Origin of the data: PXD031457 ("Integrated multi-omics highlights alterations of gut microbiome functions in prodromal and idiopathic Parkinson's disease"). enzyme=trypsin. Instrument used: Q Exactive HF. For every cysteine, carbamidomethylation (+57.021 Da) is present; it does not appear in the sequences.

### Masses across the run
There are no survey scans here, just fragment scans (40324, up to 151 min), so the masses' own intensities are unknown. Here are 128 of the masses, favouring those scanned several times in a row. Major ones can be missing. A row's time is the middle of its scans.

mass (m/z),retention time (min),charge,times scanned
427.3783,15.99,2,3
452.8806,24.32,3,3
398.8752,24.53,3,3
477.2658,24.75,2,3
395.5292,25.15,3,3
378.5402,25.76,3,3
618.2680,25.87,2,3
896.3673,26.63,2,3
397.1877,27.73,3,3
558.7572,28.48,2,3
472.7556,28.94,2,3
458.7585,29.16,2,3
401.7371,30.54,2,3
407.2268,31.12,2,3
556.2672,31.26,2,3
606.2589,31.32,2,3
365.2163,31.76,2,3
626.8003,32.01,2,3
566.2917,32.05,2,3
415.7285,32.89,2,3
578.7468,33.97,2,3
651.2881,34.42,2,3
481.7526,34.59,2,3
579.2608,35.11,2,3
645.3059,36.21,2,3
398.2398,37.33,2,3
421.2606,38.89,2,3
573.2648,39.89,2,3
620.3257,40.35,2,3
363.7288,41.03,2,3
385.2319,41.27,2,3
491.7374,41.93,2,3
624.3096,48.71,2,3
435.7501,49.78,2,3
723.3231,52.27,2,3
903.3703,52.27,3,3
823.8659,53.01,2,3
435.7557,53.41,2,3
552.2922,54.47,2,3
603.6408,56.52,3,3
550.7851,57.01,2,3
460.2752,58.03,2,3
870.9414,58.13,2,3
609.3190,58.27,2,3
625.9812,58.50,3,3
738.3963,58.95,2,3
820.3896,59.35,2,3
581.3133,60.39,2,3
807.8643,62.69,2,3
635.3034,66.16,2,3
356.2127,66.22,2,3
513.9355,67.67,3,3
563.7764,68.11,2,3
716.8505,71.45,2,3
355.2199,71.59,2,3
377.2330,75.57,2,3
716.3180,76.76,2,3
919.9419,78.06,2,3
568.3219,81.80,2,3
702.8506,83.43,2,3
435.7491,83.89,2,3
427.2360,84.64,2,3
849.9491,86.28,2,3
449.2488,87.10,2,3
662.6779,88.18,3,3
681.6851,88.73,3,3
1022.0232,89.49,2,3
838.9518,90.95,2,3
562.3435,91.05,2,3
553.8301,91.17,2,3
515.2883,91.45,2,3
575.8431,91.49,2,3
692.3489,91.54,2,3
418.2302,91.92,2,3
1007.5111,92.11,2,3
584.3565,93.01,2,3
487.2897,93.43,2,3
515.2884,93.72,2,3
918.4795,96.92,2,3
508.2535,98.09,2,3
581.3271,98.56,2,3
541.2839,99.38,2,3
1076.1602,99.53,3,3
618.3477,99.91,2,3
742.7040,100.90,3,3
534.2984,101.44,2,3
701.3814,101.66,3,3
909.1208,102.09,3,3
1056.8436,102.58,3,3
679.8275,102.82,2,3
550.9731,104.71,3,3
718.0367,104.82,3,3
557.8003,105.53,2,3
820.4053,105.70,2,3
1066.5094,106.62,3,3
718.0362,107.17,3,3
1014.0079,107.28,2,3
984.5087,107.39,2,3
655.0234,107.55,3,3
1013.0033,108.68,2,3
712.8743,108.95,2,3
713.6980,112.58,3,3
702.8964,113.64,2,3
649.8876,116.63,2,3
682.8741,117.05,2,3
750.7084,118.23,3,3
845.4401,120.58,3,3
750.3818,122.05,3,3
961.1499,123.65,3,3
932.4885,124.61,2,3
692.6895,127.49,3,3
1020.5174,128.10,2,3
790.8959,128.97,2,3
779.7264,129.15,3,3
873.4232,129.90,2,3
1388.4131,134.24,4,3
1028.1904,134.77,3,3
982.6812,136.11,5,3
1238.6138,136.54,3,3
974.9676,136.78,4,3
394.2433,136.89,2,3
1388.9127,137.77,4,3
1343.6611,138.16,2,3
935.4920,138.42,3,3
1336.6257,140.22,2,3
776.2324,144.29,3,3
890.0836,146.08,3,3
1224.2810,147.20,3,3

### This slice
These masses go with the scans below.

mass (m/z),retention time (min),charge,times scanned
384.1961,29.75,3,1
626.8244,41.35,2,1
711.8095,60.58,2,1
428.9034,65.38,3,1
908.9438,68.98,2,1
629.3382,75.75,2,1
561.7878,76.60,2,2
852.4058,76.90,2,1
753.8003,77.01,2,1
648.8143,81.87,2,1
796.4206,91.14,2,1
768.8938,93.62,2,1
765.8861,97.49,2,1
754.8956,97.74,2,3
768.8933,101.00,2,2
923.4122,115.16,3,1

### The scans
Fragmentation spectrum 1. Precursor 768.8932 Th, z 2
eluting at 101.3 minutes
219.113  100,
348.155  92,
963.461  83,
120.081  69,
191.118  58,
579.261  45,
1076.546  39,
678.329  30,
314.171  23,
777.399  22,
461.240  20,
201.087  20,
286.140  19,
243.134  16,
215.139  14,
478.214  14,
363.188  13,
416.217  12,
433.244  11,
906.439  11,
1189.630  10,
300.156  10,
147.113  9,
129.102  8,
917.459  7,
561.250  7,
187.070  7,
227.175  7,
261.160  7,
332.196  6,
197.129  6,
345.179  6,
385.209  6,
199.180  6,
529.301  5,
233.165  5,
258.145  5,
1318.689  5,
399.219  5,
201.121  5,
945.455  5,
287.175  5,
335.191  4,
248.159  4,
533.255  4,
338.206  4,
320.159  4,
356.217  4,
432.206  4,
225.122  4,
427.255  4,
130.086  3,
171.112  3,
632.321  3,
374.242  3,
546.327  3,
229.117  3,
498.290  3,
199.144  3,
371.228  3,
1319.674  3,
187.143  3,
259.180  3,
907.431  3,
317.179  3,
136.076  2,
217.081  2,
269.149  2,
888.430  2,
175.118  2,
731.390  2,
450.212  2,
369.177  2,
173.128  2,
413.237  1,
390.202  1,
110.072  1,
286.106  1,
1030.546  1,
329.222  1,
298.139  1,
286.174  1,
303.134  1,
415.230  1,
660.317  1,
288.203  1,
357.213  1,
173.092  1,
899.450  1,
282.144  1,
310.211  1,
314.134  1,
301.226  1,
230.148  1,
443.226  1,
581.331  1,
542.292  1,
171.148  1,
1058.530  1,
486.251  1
Interpretation: FAELLGEVVTDS(fo)TK (confidence 0.75); FAELLGEVVT(fo)DSTK (confidence 0.05); anything else (confidence 0.20)
Positional isomers that this scan does not fully resolve.
Fragment assignments (first sequence): 219.113 b2, 348.155 b3, 963.461 y9, 120.081 F immonium, 191.118 a2, 579.261 y5, 1076.546 y10, 678.329 y6, 314.171 internal-AEL, 777.399 y7, 461.240 b4, 201.087 internal-AE, 286.140 internal-GEV, 243.134 internal-EL, 215.139 internal-EL-28, 478.214 y4, 363.188 y3, 433.244 a4, 906.439 y8, 1189.630 y11, 300.156 internal-LGE, 147.113 y1, 129.102 y1-18, 561.250 y5-18, 187.070 internal-GE, 227.175 internal-LL, 345.179 y3-18, 385.209 internal-GEVV, 199.180 internal-LL-28, 399.219 internal-LGEV, 201.121 internal-VT, 945.455 y9-18, 248.159 y2, 338.206 internal-ELL-18, 320.159 a3, 356.217 internal-ELL, 225.122 internal-EL-18, 427.255 internal-AELL, 130.086 y1-17, 171.112 internal-LG, 229.117 internal-EV, 199.144 internal-VV, 907.431 y8 iso1, 217.081 internal-TD, 888.430 y8-18, 173.128 internal-VT-28, 413.237 internal-ELLG, 660.317 y6-18, 173.092 internal-AE-28, 282.144 internal-LGE-18, 230.148 y2-18, 443.226 b4-18, 171.148 internal-VV-28, 1058.530 y10-18

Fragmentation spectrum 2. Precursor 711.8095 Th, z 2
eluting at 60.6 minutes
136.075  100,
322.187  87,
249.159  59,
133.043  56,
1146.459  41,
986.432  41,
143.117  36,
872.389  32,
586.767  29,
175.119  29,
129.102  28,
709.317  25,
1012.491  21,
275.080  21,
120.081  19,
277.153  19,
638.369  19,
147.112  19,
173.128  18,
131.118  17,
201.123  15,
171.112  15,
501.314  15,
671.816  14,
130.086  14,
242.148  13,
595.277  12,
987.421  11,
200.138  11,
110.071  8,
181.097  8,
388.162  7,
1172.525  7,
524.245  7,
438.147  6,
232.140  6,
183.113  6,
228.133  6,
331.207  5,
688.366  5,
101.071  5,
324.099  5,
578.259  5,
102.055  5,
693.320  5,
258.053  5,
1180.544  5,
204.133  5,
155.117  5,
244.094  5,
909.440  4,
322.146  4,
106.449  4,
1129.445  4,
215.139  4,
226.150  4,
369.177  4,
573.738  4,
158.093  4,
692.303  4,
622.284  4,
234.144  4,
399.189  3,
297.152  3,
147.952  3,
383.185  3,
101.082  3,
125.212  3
Interpretation: IYCNYNASDFR (confidence 0.99)
Fragment assignments: 136.075 Y immonium, 322.187 y2, 249.159 a2, 133.043 C(cam) immonium, 1146.459 y9, 872.389 y7, 175.119 y1, 709.317 y6, 275.080 internal-CN, 120.081 F immonium, 277.153 b2, 595.277 y5, 524.245 y4, 438.147 internal-YCN, 324.099 internal-YC, 578.259 y5-17, 1129.445 y9-17, 573.738 y9^2+, 158.093 y1-17, 692.303 y6-17

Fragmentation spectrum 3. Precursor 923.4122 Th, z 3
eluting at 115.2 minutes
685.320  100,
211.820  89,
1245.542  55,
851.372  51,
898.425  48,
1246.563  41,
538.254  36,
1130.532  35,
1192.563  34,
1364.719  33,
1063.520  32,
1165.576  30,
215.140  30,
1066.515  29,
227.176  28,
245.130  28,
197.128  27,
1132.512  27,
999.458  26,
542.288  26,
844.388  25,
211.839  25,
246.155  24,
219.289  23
Interpretation: LMQADDLLCNYNADMTNVFYEAR picked at isotope +1 (confidence 0.90)
Fragment assignments: 685.320 y5, 1245.542 y10, 898.425 y7, 1246.563 y10 iso1, 538.254 y4, 1130.532 y9, 245.130 b2, 999.458 y8, 246.155 y2

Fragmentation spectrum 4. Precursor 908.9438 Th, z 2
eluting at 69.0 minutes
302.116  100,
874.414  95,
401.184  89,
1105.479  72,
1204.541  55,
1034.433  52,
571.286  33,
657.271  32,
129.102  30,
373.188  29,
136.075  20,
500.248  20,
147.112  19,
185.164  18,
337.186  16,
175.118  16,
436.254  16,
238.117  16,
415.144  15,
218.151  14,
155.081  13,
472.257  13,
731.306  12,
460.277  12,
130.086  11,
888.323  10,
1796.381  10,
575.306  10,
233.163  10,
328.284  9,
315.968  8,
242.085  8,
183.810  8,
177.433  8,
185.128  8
Interpretation: VIPGM(ox)VVACPSDDIEAK (confidence 0.98)
Fragment assignments: 302.116 internal-PGM(ox), 874.414 y8, 401.184 internal-PGM(ox)V, 1105.479 y10, 1204.541 y11, 1034.433 y9, 571.286 internal-PGM(ox)VVA, 657.271 internal-PSDDIE, 129.102 y1-18, 500.248 internal-PGM(ox)VV, 147.112 y1, 185.164 a2, 415.144 internal-PSDD, 218.151 y2, 460.277 y4, 130.086 y1-17, 575.306 y5

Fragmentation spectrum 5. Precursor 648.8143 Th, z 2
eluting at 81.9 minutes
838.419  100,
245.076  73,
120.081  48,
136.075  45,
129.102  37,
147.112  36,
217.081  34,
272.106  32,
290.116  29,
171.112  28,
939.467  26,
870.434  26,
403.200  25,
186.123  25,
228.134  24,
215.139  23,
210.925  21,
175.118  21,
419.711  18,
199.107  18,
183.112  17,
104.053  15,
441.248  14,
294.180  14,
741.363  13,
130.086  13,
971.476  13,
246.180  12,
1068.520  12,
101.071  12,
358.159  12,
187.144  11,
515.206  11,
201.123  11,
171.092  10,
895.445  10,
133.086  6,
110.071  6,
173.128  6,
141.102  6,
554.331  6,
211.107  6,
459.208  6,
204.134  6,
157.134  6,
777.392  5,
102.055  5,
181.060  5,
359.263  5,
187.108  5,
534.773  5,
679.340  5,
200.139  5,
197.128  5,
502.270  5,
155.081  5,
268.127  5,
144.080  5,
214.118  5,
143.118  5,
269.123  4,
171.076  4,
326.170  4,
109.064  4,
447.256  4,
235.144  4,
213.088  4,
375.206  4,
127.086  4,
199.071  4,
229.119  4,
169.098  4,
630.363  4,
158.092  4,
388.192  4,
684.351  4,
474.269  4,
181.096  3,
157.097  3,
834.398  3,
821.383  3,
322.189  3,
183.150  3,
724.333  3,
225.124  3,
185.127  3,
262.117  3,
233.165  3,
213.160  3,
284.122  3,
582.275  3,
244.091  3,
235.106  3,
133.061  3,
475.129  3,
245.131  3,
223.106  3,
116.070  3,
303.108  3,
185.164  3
Interpretation: N(deam)EITPGNFTFR (confidence 0.99)
Fragment assignments: 838.419 y7, 245.076 b2, 120.081 F immonium, 217.081 a2, 939.467 y8, 175.118 y1, 419.711 y7^2+, 741.363 y6, 358.159 b3, 459.208 b4, 102.055 E immonium, 269.123 internal-PGN, 158.092 y1-17, 684.351 y5, 821.383 y7-17, 322.189 y2, 724.333 y6-17

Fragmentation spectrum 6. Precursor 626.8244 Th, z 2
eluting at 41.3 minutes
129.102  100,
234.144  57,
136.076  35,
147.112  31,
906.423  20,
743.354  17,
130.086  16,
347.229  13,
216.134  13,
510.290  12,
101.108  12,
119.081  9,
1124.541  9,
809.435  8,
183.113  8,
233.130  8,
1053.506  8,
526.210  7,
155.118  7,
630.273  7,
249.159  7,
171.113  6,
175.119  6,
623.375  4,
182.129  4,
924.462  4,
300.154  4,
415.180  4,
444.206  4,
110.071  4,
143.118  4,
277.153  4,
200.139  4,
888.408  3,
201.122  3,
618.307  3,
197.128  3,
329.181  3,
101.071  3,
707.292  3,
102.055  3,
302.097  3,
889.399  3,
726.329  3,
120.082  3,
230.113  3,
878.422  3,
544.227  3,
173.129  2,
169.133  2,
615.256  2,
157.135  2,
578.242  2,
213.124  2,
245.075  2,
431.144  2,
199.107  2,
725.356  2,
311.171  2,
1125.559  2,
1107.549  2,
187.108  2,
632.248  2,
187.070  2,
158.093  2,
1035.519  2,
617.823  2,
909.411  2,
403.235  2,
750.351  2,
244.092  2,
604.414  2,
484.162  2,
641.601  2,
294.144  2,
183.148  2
Interpretation: KAEDGELYISK (confidence 0.99)
Fragment assignments: 129.102 y1-18, 234.144 y2, 136.076 Y immonium, 147.112 y1, 906.423 b8, 743.354 b7, 130.086 y1-17, 347.229 y3, 216.134 y2-18, 510.290 y4, 101.108 a1, 1124.541 y10, 809.435 y7, 183.113 b2-17, 1053.506 y9, 630.273 b6, 249.159 internal-LY-28, 623.375 y5, 182.129 b2-18, 924.462 y8, 300.154 internal-GEL, 415.180 internal-DGEL, 444.206 b4, 277.153 internal-LY, 200.139 b2, 888.408 b8-18, 201.122 internal-IS, 618.307 prec-17^2+, 329.181 b3, 102.055 E immonium, 302.097 internal-EDG, 889.399 b8-17, 726.329 b7-17, 878.422 a8, 173.129 internal-IS-28, 245.075 internal-ED, 431.144 internal-EDGE, 311.171 b3-18, 1125.559 y10 iso1, 187.070 internal-GE, 617.823 prec-18^2+

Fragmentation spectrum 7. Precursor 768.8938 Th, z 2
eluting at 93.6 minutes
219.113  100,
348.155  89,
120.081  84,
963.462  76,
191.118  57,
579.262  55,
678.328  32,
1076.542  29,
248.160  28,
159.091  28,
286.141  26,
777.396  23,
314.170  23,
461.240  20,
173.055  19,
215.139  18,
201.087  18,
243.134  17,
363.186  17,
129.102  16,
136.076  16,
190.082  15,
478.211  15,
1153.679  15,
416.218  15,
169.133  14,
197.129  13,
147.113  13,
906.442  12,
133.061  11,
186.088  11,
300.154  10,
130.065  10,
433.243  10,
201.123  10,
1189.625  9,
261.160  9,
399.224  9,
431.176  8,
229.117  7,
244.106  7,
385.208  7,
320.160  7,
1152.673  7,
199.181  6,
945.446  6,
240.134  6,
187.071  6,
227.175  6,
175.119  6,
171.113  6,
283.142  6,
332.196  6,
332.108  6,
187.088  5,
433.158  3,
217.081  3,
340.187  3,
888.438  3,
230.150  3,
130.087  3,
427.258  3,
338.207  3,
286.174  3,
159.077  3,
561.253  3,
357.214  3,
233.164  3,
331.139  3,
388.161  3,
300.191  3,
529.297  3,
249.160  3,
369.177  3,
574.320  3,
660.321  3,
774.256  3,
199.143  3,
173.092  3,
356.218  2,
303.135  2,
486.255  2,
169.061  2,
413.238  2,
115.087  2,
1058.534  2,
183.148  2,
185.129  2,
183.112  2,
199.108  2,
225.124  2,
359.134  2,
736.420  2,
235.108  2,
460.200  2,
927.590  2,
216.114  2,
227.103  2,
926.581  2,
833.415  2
Interpretation: FAELLGEVVTDS(fo)TK (confidence 0.90)
Fragment assignments: 219.113 b2, 348.155 b3, 120.081 F immonium, 963.462 y9, 191.118 a2, 579.262 y5, 678.328 y6, 1076.542 y10, 248.160 y2, 286.141 internal-GEV, 777.396 y7, 314.170 internal-AEL, 461.240 b4, 215.139 internal-EL-28, 201.087 internal-AE, 243.134 internal-EL, 363.186 y3, 129.102 y1-18, 478.211 y4, 147.113 y1, 906.442 y8, 300.154 internal-LGE, 433.243 a4, 201.123 internal-VT, 1189.625 y11, 399.224 internal-LGEV, 431.176 internal-VTDS(fo), 229.117 internal-EV, 385.208 internal-GEVV, 320.160 a3, 199.181 internal-LL-28, 945.446 y9-18, 187.071 internal-GE, 227.175 internal-LL, 171.113 internal-LG, 332.108 internal-TDS(fo), 433.158 internal-TDS(fo)T, 217.081 internal-TD, 888.438 y8-18, 230.150 y2-18, 130.087 y1-17, 427.258 internal-AELL, 338.207 internal-ELL-18, 159.077 internal-GE-28, 561.253 y5-18, 300.191 internal-VVT, 249.160 y2 iso1, 574.320 b5, 660.321 y6-18, 199.143 internal-VV, 173.092 internal-AE-28, 356.218 internal-ELL, 169.061 internal-GE-18, 413.238 internal-ELLG, 1058.534 y10-18, 183.112 internal-VT-18, 225.124 internal-EL-18, 460.200 y4-18

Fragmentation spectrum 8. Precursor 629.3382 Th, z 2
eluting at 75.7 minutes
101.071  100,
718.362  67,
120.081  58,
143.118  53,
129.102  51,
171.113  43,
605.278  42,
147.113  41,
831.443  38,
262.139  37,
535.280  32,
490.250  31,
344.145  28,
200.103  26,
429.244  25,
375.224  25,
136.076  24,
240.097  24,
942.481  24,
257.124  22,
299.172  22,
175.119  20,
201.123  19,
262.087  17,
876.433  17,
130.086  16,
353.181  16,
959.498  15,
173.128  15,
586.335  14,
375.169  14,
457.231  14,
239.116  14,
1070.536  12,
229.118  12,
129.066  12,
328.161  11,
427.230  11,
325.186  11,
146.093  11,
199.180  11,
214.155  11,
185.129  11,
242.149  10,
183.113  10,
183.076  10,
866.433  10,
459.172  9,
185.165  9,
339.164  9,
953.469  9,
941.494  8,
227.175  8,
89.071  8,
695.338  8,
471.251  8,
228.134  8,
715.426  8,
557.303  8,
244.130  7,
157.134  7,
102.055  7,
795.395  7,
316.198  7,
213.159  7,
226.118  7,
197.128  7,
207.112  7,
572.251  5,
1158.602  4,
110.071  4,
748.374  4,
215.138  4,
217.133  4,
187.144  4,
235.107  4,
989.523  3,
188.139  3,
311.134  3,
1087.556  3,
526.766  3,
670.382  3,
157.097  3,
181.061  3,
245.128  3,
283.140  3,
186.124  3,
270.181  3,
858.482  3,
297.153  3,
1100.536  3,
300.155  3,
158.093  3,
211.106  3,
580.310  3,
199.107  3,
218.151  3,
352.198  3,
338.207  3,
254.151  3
Interpretation: VAQQILDDLDK (confidence 0.99)
Fragment assignments: 101.071 Q immonium, 718.362 y6, 143.118 a2, 129.102 y1-18, 171.113 b2, 605.278 y5, 147.113 y1, 831.443 y7, 262.139 y2, 535.280 y9-18^2+, 490.250 y4, 344.145 internal-LDD, 375.224 y3, 942.481 y8-17, 299.172 b3, 130.086 y1-17, 959.498 y8, 457.231 internal-ILDD, 1070.536 y9-17, 328.161 internal-AQQ, 427.230 b4, 866.433 b8-17, 459.172 internal-DDLD, 941.494 y8-18, 471.251 y8-18^2+, 244.130 y2-18, 1158.602 y10, 1087.556 y9

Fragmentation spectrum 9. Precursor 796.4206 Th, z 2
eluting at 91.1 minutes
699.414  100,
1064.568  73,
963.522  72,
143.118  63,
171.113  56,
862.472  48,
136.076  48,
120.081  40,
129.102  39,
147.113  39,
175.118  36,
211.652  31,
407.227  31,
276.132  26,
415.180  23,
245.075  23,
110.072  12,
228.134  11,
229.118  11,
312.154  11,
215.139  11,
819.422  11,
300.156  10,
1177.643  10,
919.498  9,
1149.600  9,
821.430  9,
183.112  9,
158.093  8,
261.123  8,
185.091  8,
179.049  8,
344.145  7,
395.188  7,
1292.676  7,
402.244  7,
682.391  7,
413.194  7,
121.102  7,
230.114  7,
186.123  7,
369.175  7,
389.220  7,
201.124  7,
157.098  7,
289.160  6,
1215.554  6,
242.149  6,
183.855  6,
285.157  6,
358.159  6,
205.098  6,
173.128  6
Interpretation: AVEDLTTYPSILGGR (confidence 0.99)
Fragment assignments: 699.414 y7, 1064.568 y10, 963.522 y9, 143.118 a2, 171.113 b2, 862.472 y8, 136.076 Y immonium, 175.118 y1, 415.180 b4, 245.075 internal-ED, 228.134 internal-LGG, 229.118 internal-VE, 215.139 internal-LT, 300.156 b3, 1177.643 y11, 183.112 internal-SI-18, 158.093 y1-17, 261.123 internal-YP, 185.091 internal-PS, 344.145 internal-VED, 1292.676 y12, 402.244 y4, 682.391 y7-17, 201.124 internal-SI, 157.098 internal-PS-28, 289.160 y3, 358.159 internal-EDL, 173.128 internal-SI-28

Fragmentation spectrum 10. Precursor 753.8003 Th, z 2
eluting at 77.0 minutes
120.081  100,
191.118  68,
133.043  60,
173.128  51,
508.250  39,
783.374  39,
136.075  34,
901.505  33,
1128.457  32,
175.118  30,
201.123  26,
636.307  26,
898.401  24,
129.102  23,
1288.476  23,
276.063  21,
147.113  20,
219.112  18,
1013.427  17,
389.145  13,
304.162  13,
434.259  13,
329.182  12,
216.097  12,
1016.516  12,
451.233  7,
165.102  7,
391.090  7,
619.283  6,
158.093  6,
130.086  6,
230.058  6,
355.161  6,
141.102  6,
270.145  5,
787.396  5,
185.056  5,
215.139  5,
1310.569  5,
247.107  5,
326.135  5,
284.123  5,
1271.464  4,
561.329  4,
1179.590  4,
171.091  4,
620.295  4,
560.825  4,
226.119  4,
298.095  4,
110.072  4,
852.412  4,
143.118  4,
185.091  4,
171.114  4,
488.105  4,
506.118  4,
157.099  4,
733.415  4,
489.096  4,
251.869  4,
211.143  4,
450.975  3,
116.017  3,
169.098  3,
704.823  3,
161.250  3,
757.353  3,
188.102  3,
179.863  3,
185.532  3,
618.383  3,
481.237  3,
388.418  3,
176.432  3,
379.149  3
Interpretation: AFCDDDFQGFER (confidence 0.99)
Fragment assignments: 120.081 F immonium, 191.118 a2, 133.043 C(cam) immonium, 508.250 y4, 783.374 y6, 1128.457 y9, 175.118 y1, 636.307 y5, 898.401 y7, 1288.476 y10, 276.063 internal-CD, 219.112 b2, 1013.427 y8, 304.162 y2, 451.233 y3, 391.090 internal-CDD, 619.283 y5-17, 158.093 y1-17, 1271.464 y10-17, 620.295 y5-17 iso1, 506.118 internal-CDDD

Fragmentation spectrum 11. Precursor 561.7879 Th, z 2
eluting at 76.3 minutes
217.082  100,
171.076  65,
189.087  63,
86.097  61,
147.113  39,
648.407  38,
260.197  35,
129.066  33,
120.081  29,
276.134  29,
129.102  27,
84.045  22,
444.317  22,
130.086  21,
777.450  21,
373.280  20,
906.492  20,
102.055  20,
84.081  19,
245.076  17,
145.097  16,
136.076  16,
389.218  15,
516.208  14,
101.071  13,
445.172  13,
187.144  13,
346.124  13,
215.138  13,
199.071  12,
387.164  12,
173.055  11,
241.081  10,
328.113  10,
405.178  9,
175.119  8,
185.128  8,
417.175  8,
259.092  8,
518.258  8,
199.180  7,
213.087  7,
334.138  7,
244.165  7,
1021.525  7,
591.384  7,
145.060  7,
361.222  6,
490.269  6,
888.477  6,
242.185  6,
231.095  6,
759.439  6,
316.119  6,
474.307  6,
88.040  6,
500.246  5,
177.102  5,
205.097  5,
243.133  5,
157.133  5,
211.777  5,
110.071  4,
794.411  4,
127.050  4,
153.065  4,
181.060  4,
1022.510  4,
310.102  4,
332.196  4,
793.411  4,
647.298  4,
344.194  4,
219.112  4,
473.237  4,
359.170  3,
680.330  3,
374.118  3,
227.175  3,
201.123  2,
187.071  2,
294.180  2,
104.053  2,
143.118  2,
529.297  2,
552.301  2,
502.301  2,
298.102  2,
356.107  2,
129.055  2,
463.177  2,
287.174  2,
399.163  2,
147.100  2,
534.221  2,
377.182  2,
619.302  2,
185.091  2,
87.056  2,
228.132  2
Interpretation: TDEEGFALLK (confidence 0.99)
Fragment assignments: 217.082 b2, 189.087 a2, 86.097 L/I immonium, 147.113 y1, 648.407 y6, 260.197 y2, 120.081 F immonium, 276.134 internal-GFA, 129.102 y1-18, 84.045 E-18 immonium, 444.317 y4, 130.086 y1-17, 777.450 y7, 373.280 y3, 906.492 y8, 102.055 E immonium, 84.081 K-17 immonium, 245.076 internal-DE, 389.218 internal-GFAL, 346.124 b3, 199.071 b2-18, 241.081 internal-EE-18, 328.113 b3-18, 405.178 internal-EGFA, 185.128 internal-AL, 259.092 internal-EE, 199.180 internal-LL-28, 334.138 internal-EGF, 1021.525 y9, 591.384 y5, 888.477 y8-18, 242.185 y2-18, 231.095 internal-EE-28, 759.439 y7-18, 316.119 internal-EEG, 88.040 D immonium, 177.102 internal-GF-28, 205.097 internal-GF, 157.133 internal-AL-28, 332.196 internal-FAL, 219.112 internal-FA, 374.118 internal-DEE, 227.175 internal-LL, 187.071 internal-EG, 298.102 internal-EEG-18, 356.107 internal-DEE-18, 463.177 internal-EEGF

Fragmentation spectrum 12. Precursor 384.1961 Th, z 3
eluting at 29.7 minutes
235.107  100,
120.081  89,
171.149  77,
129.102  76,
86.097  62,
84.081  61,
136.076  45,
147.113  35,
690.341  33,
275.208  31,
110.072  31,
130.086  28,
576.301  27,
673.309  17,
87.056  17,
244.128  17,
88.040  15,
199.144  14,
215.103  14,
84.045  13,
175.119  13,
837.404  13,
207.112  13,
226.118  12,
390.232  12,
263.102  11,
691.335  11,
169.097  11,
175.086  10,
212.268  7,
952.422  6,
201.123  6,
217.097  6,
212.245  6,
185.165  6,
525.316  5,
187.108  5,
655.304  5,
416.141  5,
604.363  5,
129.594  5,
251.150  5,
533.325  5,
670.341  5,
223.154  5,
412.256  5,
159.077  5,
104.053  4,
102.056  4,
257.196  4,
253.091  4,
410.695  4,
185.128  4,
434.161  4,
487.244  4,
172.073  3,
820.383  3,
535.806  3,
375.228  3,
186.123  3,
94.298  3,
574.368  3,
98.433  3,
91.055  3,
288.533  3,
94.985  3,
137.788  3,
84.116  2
Interpretation: VVDFNGEDKK (confidence 0.99)
Fragment assignments: 120.081 F immonium, 171.149 a2, 129.102 y1-18, 84.081 K-17 immonium, 147.113 y1, 690.341 y6, 275.208 y2, 130.086 y1-17, 576.301 y5, 673.309 y6-17, 87.056 N immonium, 88.040 D immonium, 199.144 b2, 84.045 E-18 immonium, 837.404 y7, 390.232 y3, 691.335 y6 iso1, 952.422 y8, 187.108 y3-17^2+, 416.141 internal-NGED, 129.594 y2-17^2+, 102.056 E immonium, 257.196 y2-18, 410.695 y7-17^2+, 434.161 internal-DFNG, 820.383 y7-17

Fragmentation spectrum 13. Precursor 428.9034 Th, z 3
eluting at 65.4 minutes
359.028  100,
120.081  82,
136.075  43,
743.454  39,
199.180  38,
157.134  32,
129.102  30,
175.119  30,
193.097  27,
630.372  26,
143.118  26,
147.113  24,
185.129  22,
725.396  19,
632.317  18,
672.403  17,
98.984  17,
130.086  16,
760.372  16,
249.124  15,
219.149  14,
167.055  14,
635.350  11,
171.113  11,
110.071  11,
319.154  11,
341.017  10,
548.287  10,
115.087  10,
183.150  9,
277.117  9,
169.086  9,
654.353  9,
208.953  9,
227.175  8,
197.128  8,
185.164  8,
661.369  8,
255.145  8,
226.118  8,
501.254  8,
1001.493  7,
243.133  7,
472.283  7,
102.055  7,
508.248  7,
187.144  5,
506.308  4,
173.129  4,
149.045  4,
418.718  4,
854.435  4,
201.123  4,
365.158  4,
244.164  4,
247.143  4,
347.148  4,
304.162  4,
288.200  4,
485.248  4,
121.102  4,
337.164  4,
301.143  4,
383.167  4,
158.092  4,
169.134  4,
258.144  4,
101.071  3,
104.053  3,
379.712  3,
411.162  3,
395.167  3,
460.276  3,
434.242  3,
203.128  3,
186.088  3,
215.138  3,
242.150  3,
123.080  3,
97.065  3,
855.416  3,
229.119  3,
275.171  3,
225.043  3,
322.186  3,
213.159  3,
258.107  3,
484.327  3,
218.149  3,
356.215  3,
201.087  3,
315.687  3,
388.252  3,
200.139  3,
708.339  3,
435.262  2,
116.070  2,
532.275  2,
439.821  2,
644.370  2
Interpretation: IAVFEAGHELAK (confidence 0.99)
Fragment assignments: 120.081 F immonium, 157.134 a2, 129.102 y1-18, 147.113 y1, 185.129 b2, 725.396 y7, 130.086 y1-17, 110.071 H immonium, 654.353 y6, 501.254 y9^2+, 1001.493 y9, 102.055 E immonium, 418.718 y8-18^2+, 854.435 y8, 201.123 y2-17, 395.167 internal-EAGH, 460.276 y4, 258.107 internal-EAG, 218.149 y2, 200.139 y2-18

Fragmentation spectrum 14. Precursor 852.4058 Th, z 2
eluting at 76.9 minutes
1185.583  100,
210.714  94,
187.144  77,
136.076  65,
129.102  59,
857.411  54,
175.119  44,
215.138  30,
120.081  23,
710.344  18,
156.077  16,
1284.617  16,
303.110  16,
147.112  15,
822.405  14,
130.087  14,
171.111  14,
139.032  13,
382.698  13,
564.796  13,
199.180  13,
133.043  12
Interpretation: unknown

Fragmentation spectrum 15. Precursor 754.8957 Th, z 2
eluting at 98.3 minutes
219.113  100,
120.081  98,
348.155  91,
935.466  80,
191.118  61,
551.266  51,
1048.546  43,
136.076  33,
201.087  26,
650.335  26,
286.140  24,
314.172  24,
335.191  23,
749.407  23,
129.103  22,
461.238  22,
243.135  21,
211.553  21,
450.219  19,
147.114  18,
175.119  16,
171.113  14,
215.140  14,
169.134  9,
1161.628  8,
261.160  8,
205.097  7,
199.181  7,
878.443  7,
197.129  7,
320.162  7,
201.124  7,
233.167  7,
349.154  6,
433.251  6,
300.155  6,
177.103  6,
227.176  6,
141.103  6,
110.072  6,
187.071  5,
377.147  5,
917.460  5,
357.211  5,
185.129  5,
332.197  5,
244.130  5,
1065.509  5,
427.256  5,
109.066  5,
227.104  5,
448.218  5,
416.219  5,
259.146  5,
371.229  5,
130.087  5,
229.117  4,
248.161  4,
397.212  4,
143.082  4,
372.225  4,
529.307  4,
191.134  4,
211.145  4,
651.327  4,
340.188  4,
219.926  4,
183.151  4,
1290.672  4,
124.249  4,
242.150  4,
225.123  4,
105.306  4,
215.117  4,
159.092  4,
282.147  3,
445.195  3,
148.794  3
Relative to scan 7, this peptide measures about 28.00 Da lighter. Shared peaks include scan 7's b2, b3, b4, y1 and y2. Moved by the same mass: that scan's y3 to 335.191, y4 to 450.219, y5 to 551.266, y6 to 650.335, y7 to 749.407.
Interpretation: FAELLGEVVTDSTK (confidence 0.99)
Fragment assignments: 219.113 b2, 120.081 F immonium, 348.155 b3, 935.466 y9, 191.118 a2, 551.266 y5, 1048.546 y10, 201.087 internal-AE, 650.335 y6, 286.140 internal-GEV, 314.172 internal-AEL, 335.191 y3, 749.407 y7, 129.103 y1-18, 461.238 b4, 243.135 internal-EL, 450.219 y4, 147.114 y1, 171.113 internal-LG, 215.140 internal-EL-28, 1161.628 y11, 199.181 internal-LL-28, 878.443 y8, 320.162 a3, 201.124 internal-VT, 349.154 b3 iso1, 433.251 a4, 300.155 internal-LGE, 227.176 internal-LL, 187.071 internal-GE, 917.460 y9-18, 427.256 internal-AELL, 130.087 y1-17, 229.117 internal-EV, 248.161 y2, 651.327 y6 iso1, 1290.672 y12, 225.123 internal-EL-18, 282.147 internal-LGE-18

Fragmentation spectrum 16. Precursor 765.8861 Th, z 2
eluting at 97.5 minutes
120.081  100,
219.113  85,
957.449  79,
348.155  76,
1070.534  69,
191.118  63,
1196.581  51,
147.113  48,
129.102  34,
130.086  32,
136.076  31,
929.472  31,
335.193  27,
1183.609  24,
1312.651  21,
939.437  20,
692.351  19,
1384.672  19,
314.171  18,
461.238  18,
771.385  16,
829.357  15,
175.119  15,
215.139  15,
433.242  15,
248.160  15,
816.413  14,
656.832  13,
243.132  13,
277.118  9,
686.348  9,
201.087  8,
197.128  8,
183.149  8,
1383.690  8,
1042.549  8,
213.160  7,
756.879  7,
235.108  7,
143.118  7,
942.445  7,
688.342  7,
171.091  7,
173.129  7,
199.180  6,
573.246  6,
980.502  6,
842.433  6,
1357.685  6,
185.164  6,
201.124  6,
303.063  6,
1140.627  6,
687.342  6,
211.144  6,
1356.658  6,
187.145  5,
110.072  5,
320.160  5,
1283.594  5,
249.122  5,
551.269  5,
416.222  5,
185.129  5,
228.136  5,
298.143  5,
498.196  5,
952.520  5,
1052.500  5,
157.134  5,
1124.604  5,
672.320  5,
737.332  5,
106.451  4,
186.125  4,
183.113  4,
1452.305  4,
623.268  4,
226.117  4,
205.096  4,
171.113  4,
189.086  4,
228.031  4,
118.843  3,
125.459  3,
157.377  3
Compared with scan 15, this peptide measures about 21.98 Da heavier. The peaks in common include that scan's b2, b3, b4, y1, y2 and y3. Shifted by that mass: that scan's y5 to 573.246, y6 to 672.320, y7 to 771.385, y9 to 957.449, y10 to 1070.534.
Interpretation: FAELLGEVVTDSTK plus a sodium ion in place of a proton (+21.982 Da), site not determined (confidence 0.90)
Fragment assignments: 120.081 F immonium, 219.113 b2, 957.449 y9, 348.155 b3, 1070.534 y10, 191.118 a2, 1196.581 b11, 147.113 y1, 129.102 y1-18, 130.086 y1-17, 335.193 y3, 1183.609 y11, 1312.651 y12, 939.437 y9-18, 692.351 y13^2+, 1384.672 b13, 314.171 internal-AEL, 461.238 b4, 771.385 y7, 215.139 internal-EL-28, 433.242 a4, 248.160 y2, 656.832 y12^2+, 243.132 internal-EL, 201.087 internal-AE, 1383.690 y13, 756.879 prec-18^2+, 143.118 internal-LG-28, 173.129 internal-VT-28, 573.246 y5, 201.124 internal-VT, 1356.658 a13, 320.160 a3, 672.320 y6, 183.113 internal-VT-18, 171.113 internal-LG, 189.086 internal-ST

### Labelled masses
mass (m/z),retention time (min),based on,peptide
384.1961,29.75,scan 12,VVDFNGEDKK
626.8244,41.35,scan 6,KAEDGELYISK
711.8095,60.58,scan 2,IYCNYNASDFR
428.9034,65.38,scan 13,IAVFEAGHELAK
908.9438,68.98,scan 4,VIPGM(ox)VVACPSDDIEAK
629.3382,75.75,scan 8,VAQQILDDLDK
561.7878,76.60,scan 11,TDEEGFALLK
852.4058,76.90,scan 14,unassigned
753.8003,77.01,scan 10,AFCDDDFQGFER
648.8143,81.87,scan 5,N(deam)EITPGNFTFR
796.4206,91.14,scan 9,AVEDLTTYPSILGGR
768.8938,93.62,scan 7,FAELLGEVVTDS(fo)TK
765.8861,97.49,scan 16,FAELLGEVVTDSTK + a sodium ion in place of a proton (+21.982 Da) (site open)
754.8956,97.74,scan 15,FAELLGEVVTDSTK
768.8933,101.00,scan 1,FAELLGEVVTDS(fo)TK (site uncertain)
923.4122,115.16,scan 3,LMQADDLLCNYNADMTNVFYEAR picked at isotope +1